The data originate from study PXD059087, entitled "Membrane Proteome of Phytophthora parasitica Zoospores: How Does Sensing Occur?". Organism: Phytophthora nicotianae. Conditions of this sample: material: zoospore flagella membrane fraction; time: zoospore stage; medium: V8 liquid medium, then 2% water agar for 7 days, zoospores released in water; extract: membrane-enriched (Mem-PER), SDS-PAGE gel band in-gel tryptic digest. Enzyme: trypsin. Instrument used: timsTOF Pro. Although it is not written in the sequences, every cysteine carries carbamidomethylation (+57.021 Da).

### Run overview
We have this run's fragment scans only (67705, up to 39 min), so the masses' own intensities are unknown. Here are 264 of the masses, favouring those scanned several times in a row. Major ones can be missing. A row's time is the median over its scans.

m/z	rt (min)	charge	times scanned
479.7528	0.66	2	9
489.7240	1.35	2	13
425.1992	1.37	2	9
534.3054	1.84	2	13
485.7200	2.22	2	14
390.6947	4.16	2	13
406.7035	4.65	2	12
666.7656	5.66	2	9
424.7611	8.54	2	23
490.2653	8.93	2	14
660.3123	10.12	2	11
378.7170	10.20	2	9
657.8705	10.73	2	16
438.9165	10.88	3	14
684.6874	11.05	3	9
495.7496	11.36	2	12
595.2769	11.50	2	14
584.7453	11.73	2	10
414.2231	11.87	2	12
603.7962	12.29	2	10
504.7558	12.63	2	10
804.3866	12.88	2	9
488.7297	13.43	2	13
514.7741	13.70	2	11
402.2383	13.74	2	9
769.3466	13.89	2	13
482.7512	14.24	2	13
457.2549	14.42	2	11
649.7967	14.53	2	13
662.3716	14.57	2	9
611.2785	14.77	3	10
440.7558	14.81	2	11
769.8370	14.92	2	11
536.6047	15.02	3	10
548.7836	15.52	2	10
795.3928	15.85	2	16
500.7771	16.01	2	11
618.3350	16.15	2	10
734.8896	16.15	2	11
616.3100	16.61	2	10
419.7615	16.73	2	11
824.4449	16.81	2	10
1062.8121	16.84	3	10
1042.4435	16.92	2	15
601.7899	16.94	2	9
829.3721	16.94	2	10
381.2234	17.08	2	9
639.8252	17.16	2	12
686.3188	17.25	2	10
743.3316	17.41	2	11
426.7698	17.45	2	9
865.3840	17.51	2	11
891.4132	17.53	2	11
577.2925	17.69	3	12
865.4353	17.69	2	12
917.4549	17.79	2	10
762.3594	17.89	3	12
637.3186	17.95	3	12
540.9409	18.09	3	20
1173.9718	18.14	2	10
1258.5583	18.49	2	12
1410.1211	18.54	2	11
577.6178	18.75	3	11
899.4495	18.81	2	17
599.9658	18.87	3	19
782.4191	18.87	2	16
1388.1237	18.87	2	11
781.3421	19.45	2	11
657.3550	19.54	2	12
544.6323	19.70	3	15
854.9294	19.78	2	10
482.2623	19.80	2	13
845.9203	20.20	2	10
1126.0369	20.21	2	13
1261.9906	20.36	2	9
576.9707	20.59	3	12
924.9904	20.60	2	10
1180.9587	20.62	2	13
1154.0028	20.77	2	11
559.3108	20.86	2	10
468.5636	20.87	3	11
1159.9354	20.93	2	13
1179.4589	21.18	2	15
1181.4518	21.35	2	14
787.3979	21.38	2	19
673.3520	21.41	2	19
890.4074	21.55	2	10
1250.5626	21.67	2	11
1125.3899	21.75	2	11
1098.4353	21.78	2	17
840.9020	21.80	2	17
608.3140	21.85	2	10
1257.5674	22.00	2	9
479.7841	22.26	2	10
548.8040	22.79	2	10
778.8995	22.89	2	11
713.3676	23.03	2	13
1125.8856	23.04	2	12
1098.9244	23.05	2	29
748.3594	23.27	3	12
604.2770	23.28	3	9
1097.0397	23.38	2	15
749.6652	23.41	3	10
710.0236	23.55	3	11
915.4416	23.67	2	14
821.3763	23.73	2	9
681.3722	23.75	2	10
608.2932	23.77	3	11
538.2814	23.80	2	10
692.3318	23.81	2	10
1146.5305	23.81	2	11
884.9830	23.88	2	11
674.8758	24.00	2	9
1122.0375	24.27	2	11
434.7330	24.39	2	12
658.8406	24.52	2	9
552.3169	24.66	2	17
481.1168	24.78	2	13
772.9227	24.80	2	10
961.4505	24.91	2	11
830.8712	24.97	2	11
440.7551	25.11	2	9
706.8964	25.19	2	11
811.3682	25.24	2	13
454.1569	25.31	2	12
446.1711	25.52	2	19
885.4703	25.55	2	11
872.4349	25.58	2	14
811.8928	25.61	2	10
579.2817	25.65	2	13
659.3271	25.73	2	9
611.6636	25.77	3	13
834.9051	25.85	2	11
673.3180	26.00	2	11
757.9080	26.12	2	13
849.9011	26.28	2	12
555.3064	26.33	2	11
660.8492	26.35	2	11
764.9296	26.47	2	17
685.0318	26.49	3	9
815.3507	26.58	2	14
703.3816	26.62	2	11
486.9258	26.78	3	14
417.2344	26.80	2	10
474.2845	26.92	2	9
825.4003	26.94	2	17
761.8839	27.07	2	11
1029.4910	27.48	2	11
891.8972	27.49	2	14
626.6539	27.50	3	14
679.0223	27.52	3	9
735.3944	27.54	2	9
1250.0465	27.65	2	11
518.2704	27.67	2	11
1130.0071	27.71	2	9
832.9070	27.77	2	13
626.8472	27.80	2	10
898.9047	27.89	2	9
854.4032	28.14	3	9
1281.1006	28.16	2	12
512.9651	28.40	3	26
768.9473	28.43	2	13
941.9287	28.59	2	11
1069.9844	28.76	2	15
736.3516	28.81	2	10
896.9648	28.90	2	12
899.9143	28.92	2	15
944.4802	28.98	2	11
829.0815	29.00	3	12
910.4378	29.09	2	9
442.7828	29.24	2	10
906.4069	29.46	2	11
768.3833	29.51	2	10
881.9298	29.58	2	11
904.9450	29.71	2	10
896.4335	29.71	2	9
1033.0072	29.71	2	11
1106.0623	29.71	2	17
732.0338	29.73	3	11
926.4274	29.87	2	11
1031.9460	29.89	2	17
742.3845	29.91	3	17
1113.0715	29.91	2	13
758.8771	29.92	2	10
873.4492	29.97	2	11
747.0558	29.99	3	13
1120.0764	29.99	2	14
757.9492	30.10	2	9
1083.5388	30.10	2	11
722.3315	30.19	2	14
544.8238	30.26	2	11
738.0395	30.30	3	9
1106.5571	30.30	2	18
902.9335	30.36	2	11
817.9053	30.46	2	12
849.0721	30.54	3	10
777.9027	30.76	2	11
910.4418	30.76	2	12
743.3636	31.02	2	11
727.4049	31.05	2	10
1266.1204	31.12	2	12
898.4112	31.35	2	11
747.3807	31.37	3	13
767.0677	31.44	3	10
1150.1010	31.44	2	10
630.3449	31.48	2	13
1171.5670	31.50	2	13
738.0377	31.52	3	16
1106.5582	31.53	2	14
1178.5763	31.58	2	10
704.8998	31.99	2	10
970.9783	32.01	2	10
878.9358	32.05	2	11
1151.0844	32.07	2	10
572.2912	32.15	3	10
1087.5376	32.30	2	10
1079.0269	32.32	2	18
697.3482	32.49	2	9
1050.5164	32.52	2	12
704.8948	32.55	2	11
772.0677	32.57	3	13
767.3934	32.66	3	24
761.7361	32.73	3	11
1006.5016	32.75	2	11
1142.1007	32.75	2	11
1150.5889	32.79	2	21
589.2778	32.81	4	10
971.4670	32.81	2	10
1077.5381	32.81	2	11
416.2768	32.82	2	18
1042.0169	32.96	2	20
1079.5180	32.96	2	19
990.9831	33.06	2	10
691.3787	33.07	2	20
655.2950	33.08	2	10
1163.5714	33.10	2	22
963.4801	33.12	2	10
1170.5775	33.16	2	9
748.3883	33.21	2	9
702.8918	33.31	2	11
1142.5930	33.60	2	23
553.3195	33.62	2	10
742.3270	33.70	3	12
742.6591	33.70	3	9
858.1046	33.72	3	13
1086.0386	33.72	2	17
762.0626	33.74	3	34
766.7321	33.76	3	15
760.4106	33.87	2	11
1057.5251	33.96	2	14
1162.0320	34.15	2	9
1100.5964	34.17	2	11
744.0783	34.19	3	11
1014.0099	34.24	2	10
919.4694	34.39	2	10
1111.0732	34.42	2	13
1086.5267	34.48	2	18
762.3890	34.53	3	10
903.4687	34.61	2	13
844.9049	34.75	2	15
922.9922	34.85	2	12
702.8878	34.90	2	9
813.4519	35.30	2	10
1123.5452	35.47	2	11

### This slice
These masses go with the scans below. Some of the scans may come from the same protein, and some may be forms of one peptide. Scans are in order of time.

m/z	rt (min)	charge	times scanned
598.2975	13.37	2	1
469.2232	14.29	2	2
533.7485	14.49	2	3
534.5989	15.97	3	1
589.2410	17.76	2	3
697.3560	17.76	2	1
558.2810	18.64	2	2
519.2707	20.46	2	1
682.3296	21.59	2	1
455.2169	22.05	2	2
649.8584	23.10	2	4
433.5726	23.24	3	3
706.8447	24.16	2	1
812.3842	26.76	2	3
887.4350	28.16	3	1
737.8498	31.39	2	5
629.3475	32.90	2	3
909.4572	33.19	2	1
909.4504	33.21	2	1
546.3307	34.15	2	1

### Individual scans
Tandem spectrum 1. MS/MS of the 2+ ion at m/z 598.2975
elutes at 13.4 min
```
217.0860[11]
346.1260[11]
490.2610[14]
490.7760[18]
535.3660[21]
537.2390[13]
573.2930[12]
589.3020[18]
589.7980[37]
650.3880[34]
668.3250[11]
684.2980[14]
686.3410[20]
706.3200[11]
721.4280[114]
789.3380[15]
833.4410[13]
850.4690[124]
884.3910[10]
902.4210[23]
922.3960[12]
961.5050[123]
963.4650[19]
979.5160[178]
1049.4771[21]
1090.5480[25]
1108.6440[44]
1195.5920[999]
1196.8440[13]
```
Best hit: SEEEADKLFK, secure, 99%
Peak annotations:
m/z 1195.5920: p
m/z 979.5160: y8
m/z 850.4690: y7
m/z 961.5050: y8-H2O
m/z 721.4280: y6
m/z 650.3880: y5
m/z 1090.5480: y9-H2O
m/z 902.4210: b8
m/z 1049.4771: b9
m/z 535.3660: y4
m/z 589.3020: p-H2O(2+)
m/z 789.3380: b7
m/z 490.2610: y8(2+)
m/z 833.4410: y7-NH3
m/z 217.0860: b2
m/z 346.1260: b3
m/z 884.3910: b8-H2O

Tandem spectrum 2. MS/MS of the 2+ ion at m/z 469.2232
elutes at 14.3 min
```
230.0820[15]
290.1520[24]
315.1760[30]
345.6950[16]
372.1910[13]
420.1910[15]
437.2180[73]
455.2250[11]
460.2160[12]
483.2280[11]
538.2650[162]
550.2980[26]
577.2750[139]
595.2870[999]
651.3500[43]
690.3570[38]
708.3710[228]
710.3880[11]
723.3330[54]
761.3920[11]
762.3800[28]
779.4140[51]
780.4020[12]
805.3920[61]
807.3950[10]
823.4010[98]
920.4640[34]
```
Best hit: GGDLGTFDR, secure, 99%
Peak annotations:
m/z 595.2870: y5
m/z 708.3710: y6
m/z 538.2650: y4
m/z 577.2750: y5-H2O
m/z 823.4010: y7
m/z 437.2180: y3
m/z 805.3920: y7-H2O
m/z 690.3570: y6-H2O
m/z 420.1910: y3-NH3
m/z 460.2160: p-H2O(2+)
m/z 483.2280: b6-H2O

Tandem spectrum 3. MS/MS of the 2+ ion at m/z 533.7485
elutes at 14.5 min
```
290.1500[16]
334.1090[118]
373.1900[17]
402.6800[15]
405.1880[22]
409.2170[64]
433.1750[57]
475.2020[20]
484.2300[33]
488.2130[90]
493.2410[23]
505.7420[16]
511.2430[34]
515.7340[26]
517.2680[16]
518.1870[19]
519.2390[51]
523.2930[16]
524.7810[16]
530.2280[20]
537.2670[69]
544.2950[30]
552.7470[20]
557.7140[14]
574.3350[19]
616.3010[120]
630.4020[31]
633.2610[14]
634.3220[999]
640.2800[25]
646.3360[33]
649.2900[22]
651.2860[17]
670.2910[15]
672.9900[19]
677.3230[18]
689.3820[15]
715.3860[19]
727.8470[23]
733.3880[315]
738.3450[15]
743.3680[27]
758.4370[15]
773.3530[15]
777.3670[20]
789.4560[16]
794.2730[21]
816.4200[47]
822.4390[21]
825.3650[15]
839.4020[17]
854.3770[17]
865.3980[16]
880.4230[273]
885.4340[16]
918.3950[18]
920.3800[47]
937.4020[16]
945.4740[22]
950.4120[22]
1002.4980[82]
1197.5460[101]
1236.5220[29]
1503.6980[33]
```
Best hit: GEM(+15.99)VPQFDK, secure, 99%
Peak annotations:
m/z 634.3220: y5
m/z 733.3880: y6
m/z 880.4230: y7
m/z 334.1090: b3
m/z 488.2130: internal PQFD
m/z 537.2670: y4
m/z 433.1750: b4
m/z 920.3800: b8
m/z 816.4200: y7-CH4SO
m/z 640.2800: b6-H2O
m/z 945.4740: y8-CH4SO
m/z 530.2280: b5
m/z 373.1900: internal PQF

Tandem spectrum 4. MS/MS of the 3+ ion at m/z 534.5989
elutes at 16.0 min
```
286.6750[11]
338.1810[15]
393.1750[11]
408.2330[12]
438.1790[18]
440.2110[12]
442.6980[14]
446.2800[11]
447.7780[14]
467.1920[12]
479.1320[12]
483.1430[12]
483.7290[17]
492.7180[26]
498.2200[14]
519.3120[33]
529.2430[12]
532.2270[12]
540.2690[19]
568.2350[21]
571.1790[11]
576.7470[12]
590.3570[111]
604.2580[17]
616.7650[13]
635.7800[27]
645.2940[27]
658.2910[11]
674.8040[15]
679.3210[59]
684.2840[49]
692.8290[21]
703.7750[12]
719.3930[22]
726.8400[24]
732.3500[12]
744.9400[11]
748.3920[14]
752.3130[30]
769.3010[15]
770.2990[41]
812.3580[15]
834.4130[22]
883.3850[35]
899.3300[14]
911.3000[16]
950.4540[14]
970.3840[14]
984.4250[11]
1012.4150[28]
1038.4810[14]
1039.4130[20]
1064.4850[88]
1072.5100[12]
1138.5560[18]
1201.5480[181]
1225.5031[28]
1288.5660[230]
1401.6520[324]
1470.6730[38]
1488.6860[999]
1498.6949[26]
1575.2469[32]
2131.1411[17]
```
Best hit: LSLSHDDDEASVSVK, secure, 99%
Peak annotations:
m/z 1488.6860: y14
m/z 1401.6520: y13
m/z 1288.5660: y12
m/z 1201.5480: y11
m/z 590.3570: y6
m/z 1064.4850: y10
m/z 1470.6730: y14-H2O
m/z 883.3850: b8
m/z 519.3120: y5
m/z 1012.4150: b9
m/z 635.7800: y12-H2O(2+)
m/z 834.4130: y8
m/z 719.3930: y7
m/z 338.1810: internal LSH
m/z 576.7470: b11-H2O(2+)
m/z 984.4250: a9
m/z 286.6750: y6-H2O(2+)

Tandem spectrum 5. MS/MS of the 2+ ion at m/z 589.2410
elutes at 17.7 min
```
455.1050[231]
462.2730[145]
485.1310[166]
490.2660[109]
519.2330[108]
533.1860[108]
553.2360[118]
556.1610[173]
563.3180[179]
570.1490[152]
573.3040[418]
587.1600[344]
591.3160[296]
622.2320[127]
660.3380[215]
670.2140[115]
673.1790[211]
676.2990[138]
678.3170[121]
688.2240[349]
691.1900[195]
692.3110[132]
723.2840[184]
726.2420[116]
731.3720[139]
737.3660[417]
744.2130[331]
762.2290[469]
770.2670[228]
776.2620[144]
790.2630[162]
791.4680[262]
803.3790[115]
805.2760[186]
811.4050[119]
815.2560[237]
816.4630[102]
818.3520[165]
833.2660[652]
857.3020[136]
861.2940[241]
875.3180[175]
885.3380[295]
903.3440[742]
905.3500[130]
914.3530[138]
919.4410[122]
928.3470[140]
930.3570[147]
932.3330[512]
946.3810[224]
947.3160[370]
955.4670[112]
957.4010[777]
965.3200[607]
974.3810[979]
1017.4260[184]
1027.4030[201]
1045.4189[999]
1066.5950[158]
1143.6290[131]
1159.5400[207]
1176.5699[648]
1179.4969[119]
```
Best hit: not identified

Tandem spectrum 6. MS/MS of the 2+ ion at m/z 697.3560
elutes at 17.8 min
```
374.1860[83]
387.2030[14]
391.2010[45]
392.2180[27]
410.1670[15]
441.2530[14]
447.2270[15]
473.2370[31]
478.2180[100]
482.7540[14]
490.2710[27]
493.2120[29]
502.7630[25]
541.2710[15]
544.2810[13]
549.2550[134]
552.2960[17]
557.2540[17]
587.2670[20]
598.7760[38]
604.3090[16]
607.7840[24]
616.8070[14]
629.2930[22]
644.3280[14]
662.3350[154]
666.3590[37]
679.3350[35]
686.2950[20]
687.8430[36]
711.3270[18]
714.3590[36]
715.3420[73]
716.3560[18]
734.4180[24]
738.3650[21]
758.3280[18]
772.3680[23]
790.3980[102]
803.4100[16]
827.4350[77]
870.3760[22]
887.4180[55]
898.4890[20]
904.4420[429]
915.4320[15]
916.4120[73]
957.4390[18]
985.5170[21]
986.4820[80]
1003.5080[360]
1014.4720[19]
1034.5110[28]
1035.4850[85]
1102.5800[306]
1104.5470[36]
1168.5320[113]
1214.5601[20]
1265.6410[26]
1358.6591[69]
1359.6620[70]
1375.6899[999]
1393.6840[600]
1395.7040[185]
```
Best hit: QYVVNQLASDEK, secure, 99%
Peak annotations:
m/z 904.4420: y8
m/z 1102.5800: y10
m/z 662.3350: y6
m/z 549.2550: y5
m/z 790.3980: y7
m/z 478.2180: y4
m/z 827.4350: b7-H2O
m/z 715.3420: b6-NH3
m/z 887.4180: y8-NH3
m/z 391.2010: b3
m/z 714.3590: b6-H2O
m/z 473.2370: b4-NH3
m/z 490.2710: b4
m/z 1265.6410: y11
m/z 985.5170: b9-H2O
m/z 898.4890: b8-H2O
m/z 604.3090: b5
m/z 644.3280: y6-H2O

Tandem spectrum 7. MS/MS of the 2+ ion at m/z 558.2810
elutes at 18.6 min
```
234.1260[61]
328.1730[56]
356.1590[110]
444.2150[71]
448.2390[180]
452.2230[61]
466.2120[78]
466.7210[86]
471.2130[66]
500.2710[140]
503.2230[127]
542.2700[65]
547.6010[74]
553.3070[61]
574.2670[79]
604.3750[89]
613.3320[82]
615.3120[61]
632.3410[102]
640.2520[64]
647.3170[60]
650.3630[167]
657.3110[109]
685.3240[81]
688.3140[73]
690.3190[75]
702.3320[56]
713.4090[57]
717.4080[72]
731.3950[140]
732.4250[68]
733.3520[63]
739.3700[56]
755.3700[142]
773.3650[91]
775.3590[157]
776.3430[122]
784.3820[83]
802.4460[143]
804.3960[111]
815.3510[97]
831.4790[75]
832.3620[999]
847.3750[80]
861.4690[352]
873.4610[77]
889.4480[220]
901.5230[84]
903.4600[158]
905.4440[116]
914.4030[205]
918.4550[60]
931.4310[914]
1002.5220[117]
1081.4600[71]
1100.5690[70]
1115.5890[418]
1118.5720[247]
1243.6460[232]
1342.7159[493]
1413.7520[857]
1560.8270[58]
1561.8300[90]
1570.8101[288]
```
Best hit: AIVGSNAFAHE, secure, 99%
Peak annotations:
m/z 832.3620: y8
m/z 931.4310: y9
m/z 914.4030: y9-NH3
m/z 503.2230: y4
m/z 356.1590: y3
m/z 613.3320: b7
m/z 574.2670: y5
m/z 466.2120: y9(2+)
m/z 688.3140: y6

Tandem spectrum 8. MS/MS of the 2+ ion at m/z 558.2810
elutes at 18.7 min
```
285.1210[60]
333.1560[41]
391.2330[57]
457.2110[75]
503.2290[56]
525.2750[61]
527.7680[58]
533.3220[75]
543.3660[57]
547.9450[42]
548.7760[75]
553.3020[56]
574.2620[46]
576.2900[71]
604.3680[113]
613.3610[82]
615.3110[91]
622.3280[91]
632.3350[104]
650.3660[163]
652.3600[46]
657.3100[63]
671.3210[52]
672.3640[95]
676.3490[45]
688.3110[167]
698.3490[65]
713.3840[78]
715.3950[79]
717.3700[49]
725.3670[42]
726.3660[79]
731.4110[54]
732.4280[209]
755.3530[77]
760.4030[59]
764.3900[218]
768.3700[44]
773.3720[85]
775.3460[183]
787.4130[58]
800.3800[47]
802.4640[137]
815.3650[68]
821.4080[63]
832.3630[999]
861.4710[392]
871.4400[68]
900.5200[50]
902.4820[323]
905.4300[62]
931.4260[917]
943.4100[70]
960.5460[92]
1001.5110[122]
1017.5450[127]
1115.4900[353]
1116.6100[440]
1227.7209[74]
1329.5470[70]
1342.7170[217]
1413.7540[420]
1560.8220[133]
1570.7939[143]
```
The same precursor as scan 7 and at about the same time. Recurring here: that scan's y4, y5, y6, y8 and y9.
Best hit: AIVGSNAFAHE, secure, 99%
Peak annotations:
m/z 832.3630: y8
m/z 931.4260: y9
m/z 775.3460: y7
m/z 688.3110: y6
m/z 457.2110: y9-H2O(2+)
m/z 525.2750: b6-NH3
m/z 285.1210: y2
m/z 760.4030: b8
m/z 503.2290: y4
m/z 574.2620: y5
m/z 333.1560: internal NAF

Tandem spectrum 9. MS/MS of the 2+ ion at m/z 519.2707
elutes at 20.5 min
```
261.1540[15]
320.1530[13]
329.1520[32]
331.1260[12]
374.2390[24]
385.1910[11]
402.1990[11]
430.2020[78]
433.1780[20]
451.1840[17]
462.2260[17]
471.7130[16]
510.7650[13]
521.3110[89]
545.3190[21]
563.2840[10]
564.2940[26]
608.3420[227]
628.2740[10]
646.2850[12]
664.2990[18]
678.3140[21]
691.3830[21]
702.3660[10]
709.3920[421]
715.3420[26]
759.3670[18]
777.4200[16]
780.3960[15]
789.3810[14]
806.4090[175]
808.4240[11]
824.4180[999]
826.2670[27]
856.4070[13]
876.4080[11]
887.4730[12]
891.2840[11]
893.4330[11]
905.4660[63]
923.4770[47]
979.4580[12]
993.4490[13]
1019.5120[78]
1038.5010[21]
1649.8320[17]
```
Best hit: GGVDTSFLNK, secure, 99%
Peak annotations:
m/z 824.4180: y7
m/z 709.3920: y6
m/z 608.3420: y5
m/z 806.4090: y7-H2O
m/z 521.3110: y4
m/z 905.4660: y8-H2O
m/z 923.4770: y8
m/z 329.1520: b4
m/z 374.2390: y3
m/z 691.3830: y6-H2O
m/z 664.2990: b7
m/z 759.3670: b8-H2O
m/z 451.1840: internal DTSF
m/z 261.1540: y2
m/z 646.2850: b7-H2O

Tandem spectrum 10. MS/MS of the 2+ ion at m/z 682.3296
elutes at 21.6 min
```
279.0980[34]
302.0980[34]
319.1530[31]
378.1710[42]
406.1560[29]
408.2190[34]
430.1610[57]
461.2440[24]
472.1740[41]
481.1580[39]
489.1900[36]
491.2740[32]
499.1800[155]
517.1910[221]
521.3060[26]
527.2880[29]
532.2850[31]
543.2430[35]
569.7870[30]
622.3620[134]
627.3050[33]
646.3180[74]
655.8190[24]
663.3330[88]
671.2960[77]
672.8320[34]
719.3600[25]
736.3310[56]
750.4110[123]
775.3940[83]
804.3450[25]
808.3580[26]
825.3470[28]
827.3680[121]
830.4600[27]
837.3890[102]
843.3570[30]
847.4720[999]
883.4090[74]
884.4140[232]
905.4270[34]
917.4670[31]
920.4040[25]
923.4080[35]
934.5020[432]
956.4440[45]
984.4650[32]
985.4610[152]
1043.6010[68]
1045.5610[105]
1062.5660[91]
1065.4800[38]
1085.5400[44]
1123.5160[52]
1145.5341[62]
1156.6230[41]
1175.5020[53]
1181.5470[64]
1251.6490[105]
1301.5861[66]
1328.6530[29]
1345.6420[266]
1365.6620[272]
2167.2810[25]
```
Best hit: DGEQSPGATLNFK, secure, 99%
Peak annotations:
m/z 847.4720: y8
m/z 934.5020: y9
m/z 517.1910: b5
m/z 499.1800: b5-H2O
m/z 622.3620: y5
m/z 750.4110: y7
m/z 1062.5660: y10
m/z 430.1610: b4
m/z 956.4440: b10
m/z 302.0980: b3
m/z 408.2190: y3
m/z 917.4670: y9-NH3
m/z 843.3570: b9
m/z 825.3470: b9-H2O
m/z 521.3060: y4

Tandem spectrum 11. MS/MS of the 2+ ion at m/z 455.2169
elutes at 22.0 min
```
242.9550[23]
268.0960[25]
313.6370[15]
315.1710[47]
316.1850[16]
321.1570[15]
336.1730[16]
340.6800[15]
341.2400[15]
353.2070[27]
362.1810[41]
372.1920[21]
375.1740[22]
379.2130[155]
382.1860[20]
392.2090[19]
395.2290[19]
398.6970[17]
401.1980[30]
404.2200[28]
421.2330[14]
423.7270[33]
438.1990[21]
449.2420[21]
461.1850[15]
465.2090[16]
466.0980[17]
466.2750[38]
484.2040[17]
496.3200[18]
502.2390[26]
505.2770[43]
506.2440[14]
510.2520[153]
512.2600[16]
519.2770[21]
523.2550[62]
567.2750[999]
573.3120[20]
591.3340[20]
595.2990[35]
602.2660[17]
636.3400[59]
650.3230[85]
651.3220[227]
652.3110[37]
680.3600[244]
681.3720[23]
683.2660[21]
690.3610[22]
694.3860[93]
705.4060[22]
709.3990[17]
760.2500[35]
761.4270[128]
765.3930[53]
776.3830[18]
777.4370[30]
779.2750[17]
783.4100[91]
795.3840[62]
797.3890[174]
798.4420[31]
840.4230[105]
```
Best hit: GGDLGMFGR, secure, 99%
Peak annotations:
m/z 567.2750: y5
m/z 680.3600: y6
m/z 379.2130: y3
m/z 510.2520: y4
m/z 795.3840: y7
m/z 362.1810: y3-NH3
m/z 340.6800: y6(2+)

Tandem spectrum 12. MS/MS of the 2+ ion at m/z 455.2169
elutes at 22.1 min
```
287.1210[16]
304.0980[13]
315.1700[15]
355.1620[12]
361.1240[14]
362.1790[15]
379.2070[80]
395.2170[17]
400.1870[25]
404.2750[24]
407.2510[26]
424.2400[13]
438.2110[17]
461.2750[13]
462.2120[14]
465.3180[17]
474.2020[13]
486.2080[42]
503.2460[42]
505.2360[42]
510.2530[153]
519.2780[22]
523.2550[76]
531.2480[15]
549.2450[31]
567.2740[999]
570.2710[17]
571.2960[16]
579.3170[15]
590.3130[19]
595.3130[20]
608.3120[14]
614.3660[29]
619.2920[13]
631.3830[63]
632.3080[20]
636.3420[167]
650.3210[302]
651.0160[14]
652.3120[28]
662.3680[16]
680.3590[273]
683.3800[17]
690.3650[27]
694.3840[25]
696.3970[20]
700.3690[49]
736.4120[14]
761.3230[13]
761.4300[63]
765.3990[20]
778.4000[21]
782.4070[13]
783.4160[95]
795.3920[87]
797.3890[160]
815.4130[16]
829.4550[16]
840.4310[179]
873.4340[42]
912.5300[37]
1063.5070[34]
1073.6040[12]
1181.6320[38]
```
Same precursor as scan 11 and at about the same time. Recurring here: scan 11's y3, y4, y5, y6 and y7.
Best hit: GGDLGMFGR, secure, 99%
Peak annotations:
m/z 567.2740: y5
m/z 680.3590: y6
m/z 510.2530: y4
m/z 795.3920: y7
m/z 379.2070: y3
m/z 400.1870: b5
m/z 362.1790: y3-NH3

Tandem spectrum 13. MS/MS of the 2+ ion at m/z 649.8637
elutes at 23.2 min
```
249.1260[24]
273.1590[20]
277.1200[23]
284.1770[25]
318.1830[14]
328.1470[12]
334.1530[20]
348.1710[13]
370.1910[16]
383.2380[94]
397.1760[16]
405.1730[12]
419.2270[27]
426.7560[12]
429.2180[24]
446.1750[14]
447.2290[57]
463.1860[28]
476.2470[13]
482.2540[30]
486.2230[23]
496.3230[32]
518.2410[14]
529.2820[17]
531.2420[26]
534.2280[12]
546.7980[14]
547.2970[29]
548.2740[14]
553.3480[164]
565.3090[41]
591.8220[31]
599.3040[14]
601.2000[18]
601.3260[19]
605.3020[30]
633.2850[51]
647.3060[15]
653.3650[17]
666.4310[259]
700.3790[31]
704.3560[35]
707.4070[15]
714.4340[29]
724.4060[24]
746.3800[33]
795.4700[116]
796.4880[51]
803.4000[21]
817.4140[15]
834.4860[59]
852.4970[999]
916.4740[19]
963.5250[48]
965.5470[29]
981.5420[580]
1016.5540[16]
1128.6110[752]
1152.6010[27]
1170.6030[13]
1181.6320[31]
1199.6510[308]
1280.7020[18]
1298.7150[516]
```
Best hit: VAFEGEIGIVHK, secure, 99%
Peak annotations:
m/z 852.4970: y8
m/z 1128.6110: y10
m/z 981.5420: y9
m/z 1298.7150: p
m/z 1199.6510: y11
m/z 666.4310: y6
m/z 553.3480: y5
m/z 795.4700: y7
m/z 383.2380: y3
m/z 834.4860: y8-H2O
m/z 447.2290: b4
m/z 633.2850: b6
m/z 963.5250: y9-H2O
m/z 746.3800: b7
m/z 496.3230: y4
m/z 591.8220: y11-NH3(2+)
m/z 1181.6320: y11-H2O
m/z 463.1860: internal FEGE
m/z 1152.6010: b11
m/z 284.1770: y2
m/z 429.2180: b4-H2O
m/z 249.1260: internal FE-CO
m/z 277.1200: internal FE
m/z 803.4000: b8
m/z 916.4740: b9
m/z 318.1830: b3
m/z 426.7560: y8(2+)

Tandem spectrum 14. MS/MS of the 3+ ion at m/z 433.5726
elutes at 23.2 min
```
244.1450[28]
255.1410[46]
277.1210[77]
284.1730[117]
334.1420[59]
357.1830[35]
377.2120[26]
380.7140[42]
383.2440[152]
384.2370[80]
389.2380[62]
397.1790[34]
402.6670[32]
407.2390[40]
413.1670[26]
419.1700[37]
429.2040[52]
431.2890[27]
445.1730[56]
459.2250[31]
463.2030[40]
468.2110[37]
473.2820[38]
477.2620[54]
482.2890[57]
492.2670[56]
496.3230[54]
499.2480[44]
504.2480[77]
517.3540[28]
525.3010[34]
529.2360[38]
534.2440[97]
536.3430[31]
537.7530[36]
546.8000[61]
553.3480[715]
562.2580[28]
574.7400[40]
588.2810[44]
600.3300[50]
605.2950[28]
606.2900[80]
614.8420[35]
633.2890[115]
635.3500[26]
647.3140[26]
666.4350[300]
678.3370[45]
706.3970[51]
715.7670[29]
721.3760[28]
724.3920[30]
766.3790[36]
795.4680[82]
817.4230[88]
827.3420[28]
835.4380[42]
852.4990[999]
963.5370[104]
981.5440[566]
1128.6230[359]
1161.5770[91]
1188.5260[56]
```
Same neutral mass as scan 13, in a different charge state and at about the same time. Shared peaks include scan 13's y3, y4, y5, y6, y7, y8, y9 and y10.
Best hit: VAFEGEIGIVHK, probable, 90%
Peak annotations:
m/z 852.4990: y8
m/z 553.3480: y5
m/z 981.5440: y9
m/z 1128.6230: y10
m/z 666.4350: y6
m/z 383.2440: y3
m/z 284.1730: y2
m/z 633.2890: b6
m/z 963.5370: y9-H2O
m/z 795.4680: y7
m/z 504.2480: b5
m/z 277.1210: internal FE
m/z 389.2380: y7-H2O(2+)
m/z 334.1420: internal FEG
m/z 496.3230: y4
m/z 429.2040: internal EGEI
m/z 600.3300: y11(2+)
m/z 605.2950: a6

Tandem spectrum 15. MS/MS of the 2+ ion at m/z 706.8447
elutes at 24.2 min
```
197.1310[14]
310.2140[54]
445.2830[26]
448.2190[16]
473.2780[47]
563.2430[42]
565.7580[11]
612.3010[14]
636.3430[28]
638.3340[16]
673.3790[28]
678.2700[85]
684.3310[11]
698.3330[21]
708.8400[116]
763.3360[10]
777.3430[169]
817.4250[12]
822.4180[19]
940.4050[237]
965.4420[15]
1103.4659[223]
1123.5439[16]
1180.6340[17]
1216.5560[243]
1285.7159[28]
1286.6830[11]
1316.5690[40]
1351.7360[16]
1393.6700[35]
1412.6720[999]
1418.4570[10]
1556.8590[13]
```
Best hit: no peptide assigned

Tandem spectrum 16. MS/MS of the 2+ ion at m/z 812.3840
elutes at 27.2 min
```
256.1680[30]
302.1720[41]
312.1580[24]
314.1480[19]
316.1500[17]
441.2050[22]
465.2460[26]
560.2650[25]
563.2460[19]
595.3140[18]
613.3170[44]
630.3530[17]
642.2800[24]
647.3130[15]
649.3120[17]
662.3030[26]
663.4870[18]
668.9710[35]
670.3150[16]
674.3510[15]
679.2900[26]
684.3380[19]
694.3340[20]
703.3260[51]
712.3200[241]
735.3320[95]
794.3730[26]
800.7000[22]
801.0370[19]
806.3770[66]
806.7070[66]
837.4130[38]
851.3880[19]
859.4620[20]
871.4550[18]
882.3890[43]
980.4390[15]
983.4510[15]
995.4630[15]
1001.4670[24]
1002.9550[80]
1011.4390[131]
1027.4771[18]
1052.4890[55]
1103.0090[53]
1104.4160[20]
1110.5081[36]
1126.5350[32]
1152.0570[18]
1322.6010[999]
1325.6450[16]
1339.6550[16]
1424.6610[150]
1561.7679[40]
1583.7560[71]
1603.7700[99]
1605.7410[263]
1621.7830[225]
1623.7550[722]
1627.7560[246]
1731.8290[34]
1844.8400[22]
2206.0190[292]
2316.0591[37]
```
Best hit: SLTPDVEFSTEDAGR, probable, 90%
Peak annotations:
m/z 1322.6010: y12
m/z 1623.7550: p
m/z 712.3200: y13(2+)
m/z 1011.4390: y9
m/z 735.3320: y7
m/z 703.3260: y13-H2O(2+)
m/z 613.3170: b6
m/z 882.3890: y8
m/z 302.1720: b3
m/z 1110.5081: y10
m/z 312.1580: internal PDV
m/z 595.3140: b6-H2O

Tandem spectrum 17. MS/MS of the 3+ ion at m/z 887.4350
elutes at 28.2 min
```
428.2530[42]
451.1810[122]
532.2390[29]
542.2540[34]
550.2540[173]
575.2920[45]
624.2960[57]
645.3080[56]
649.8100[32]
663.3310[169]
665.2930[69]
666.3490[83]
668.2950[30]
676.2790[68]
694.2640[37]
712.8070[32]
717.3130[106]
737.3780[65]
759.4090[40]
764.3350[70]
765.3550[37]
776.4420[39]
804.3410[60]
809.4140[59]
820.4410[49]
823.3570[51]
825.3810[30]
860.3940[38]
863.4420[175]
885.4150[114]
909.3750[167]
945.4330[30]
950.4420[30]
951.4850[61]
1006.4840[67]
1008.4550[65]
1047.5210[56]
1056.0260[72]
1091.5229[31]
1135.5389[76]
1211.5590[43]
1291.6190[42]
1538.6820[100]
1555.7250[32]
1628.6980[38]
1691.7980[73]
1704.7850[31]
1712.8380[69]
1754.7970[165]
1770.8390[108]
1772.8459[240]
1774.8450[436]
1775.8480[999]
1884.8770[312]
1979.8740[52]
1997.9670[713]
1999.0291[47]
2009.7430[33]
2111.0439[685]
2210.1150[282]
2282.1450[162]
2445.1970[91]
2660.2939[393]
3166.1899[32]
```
Best hit: DTYAVILDGDAGQETHEVSGAIDKR, probable, 90%
Peak annotations:
m/z 1997.9670: y19
m/z 2111.0439: y20
m/z 2660.2939: p
m/z 1884.8770: y18
m/z 2210.1150: y21
m/z 550.2540: b5
m/z 663.3310: b6
m/z 451.1810: b4
m/z 885.4150: y17(2+)
m/z 1056.0260: y20(2+)
m/z 1712.8380: y16
m/z 1047.5210: y20-NH3(2+)
m/z 428.2530: internal AIDK
m/z 532.2390: b5-H2O

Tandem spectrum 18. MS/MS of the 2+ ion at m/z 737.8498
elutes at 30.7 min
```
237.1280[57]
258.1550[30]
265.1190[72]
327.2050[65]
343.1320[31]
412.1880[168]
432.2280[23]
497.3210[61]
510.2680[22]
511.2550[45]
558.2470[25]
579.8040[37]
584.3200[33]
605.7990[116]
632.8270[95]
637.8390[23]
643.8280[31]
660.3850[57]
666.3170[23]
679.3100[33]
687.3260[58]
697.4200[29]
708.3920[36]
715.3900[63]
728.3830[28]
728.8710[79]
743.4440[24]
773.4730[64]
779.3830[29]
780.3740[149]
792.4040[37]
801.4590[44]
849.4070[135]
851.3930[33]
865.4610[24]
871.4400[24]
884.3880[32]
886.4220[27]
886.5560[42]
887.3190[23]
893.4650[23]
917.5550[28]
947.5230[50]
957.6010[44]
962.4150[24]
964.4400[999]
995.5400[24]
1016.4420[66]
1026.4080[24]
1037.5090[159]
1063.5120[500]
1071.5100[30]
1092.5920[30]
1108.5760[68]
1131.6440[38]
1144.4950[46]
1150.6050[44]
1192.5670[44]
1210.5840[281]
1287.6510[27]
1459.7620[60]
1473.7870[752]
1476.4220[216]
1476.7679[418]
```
Best hit: unknown

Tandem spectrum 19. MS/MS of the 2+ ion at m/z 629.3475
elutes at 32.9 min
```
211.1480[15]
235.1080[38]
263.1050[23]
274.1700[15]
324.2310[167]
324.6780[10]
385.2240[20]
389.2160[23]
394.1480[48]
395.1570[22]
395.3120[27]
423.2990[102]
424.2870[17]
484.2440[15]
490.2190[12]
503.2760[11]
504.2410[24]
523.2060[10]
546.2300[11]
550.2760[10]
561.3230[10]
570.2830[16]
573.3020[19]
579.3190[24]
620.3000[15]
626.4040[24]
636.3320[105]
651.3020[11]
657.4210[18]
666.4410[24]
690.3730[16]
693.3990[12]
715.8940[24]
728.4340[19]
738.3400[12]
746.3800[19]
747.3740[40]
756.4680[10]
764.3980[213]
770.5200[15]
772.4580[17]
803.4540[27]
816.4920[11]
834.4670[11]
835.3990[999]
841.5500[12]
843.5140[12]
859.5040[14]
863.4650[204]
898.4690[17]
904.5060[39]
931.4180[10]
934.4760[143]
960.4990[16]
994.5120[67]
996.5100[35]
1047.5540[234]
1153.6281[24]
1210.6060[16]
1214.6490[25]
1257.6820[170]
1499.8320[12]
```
Best hit: no reliable match

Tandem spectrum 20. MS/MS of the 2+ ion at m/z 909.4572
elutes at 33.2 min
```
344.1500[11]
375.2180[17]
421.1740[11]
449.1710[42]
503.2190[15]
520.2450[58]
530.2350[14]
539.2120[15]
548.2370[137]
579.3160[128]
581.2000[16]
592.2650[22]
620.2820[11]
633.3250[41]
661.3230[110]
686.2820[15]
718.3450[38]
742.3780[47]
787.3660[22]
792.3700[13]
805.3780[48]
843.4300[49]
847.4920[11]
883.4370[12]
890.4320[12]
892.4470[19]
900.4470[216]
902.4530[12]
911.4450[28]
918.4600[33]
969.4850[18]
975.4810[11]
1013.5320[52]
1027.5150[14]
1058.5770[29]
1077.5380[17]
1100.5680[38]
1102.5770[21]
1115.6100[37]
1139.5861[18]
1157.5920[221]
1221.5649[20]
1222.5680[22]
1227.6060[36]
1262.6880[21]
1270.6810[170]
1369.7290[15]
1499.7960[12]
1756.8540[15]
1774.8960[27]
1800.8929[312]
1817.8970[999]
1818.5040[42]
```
Best hit: FGDEVLGSLGTYPTYAK, secure, 99%
Peak annotations:
m/z 1817.8970: p
m/z 1157.5920: y11
m/z 900.4470: y8
m/z 1270.6810: y12
m/z 548.2370: b5
m/z 579.3160: y5
m/z 661.3230: b6
m/z 520.2450: a5
m/z 1013.5320: y9
m/z 843.4300: y7
m/z 805.3780: b8
m/z 742.3780: y6
m/z 449.1710: b4
m/z 633.3250: a6
m/z 718.3450: b7
m/z 1100.5680: y10
m/z 918.4600: b9
m/z 787.3660: b8-H2O
m/z 1139.5861: y11-H2O
m/z 1369.7290: y13
m/z 421.1740: a4
m/z 975.4810: b10

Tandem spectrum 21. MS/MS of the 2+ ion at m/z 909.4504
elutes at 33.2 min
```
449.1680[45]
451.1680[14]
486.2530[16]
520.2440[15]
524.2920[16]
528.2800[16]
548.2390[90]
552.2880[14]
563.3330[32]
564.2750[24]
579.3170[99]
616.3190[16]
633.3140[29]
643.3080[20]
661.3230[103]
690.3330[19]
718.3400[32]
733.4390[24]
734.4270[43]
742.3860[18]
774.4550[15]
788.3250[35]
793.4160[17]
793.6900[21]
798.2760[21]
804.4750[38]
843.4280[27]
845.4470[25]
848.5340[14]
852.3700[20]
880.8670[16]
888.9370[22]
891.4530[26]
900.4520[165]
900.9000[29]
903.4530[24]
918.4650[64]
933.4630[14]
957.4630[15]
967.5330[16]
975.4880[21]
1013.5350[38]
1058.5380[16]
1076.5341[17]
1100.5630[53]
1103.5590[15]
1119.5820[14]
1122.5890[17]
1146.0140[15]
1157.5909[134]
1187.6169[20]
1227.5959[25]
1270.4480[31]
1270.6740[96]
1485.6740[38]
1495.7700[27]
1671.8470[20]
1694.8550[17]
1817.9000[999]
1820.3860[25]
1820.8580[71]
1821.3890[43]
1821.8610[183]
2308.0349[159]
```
The same precursor as scan 20 and at about the same time. Shared peaks include scan 20's y5, y6, y7, y8, y9, y10, y11 and y12.
Best hit: FGDEVLGSLGTYPTYAK, secure, 99%
Peak annotations:
m/z 1817.9000: p
m/z 900.4520: y8
m/z 1157.5909: y11
m/z 661.3230: b6
m/z 579.3170: y5
m/z 1270.6740: y12
m/z 548.2390: b5
m/z 918.4650: b9
m/z 1100.5630: y10
m/z 449.1680: b4
m/z 1013.5350: y9
m/z 718.3400: b7
m/z 843.4280: y7
m/z 975.4880: b10
m/z 643.3080: b6-H2O
m/z 742.3860: y6
m/z 1076.5341: b11
m/z 520.2440: a5
m/z 957.4630: b10-H2O

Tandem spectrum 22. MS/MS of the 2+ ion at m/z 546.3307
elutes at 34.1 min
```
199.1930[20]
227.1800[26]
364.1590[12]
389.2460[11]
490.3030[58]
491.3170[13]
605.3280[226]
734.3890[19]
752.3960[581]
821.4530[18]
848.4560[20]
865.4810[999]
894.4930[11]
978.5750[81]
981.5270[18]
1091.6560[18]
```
Best hit: LILFDTTLR, secure, 99%
Peak annotations:
m/z 865.4810: y7
m/z 752.3960: y6
m/z 605.3280: y5
m/z 978.5750: y8
m/z 490.3030: y4
m/z 848.4560: y7-NH3
m/z 734.3890: y6-H2O
m/z 1091.6560: p
m/z 389.2460: y3

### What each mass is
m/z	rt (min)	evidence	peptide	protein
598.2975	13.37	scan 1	SEEEADKLFK	Peptidyl-prolyl cis-trans isomerase (W2IUN6)
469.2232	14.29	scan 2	GGDLGTFDR	Peptidyl-prolyl cis-trans isomerase (W2IUN6)
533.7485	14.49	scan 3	GEM(+15.99)VPQFDK	Peptidyl-prolyl cis-trans isomerase (W2IUN6)
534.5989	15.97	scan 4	LSLSHDDDEASVSVK	Acetyl-CoA carboxylase, biotin carboxylase subunit (W2KL63)
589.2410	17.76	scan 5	unassigned	-
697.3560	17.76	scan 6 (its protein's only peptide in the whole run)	QYVVNQLASDEK	Vacuolar protein sorting-associated protein 11 homolog (W2JET3) (rests on one peptide)
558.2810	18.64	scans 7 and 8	AIVGSNAFAHE	2-isopropylmalate synthase (W2GKT1)
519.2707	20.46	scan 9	GGVDTSFLNK	Acetyl-CoA carboxylase, biotin carboxylase subunit (W2KL63)
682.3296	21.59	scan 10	DGEQSPGATLNFK	2-isopropylmalate synthase (W2GKT1)
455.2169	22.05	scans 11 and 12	GGDLGMFGR	Peptidyl-prolyl cis-trans isomerase (W2IUN6)
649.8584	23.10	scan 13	VAFEGEIGIVHK	Peptidyl-prolyl cis-trans isomerase (W2IUN6)
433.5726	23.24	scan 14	VAFEGEIGIVHK	Peptidyl-prolyl cis-trans isomerase (W2IUN6)
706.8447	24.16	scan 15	unassigned	-
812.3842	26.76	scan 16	SLTPDVEFSTEDAGR	2-isopropylmalate synthase (W2GKT1)
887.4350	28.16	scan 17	DTYAVILDGDAGQETHEVSGAIDKR	Acetyl-CoA carboxylase, biotin carboxylase subunit (W2KL63)
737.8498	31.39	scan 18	unassigned	-
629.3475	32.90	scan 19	unassigned	-
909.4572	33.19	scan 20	FGDEVLGSLGTYPTYAK	Acetyl-CoA carboxylase, biotin carboxylase subunit (W2KL63)
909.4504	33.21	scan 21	FGDEVLGSLGTYPTYAK	Acetyl-CoA carboxylase, biotin carboxylase subunit (W2KL63)
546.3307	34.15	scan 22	LILFDTTLR	2-isopropylmalate synthase (W2GKT1)

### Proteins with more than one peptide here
- Scans 1, 2, 3, 11, 12, 13 and 14: 5 peptides of Peptidyl-prolyl cis-trans isomerase (L915_10588, W2IUN6). These scans cover residues 78-86, 96-107, 177-186 and 214-231 of its 265 residues.
- Scans 4, 9, 17, 20 and 21: 4 peptides of Acetyl-CoA carboxylase, biotin carboxylase subunit (L917_15081, W2KL63). These scans cover residues 460-486, 533-547 and 552-576 of its 702 residues.
- Scans 7, 8, 10, 16 and 22: 4 peptides of 2-isopropylmalate synthase (AM587_10016888, W2GKT1). These scans cover residues 34-55, 170-184 and 325-335 of its 576 residues.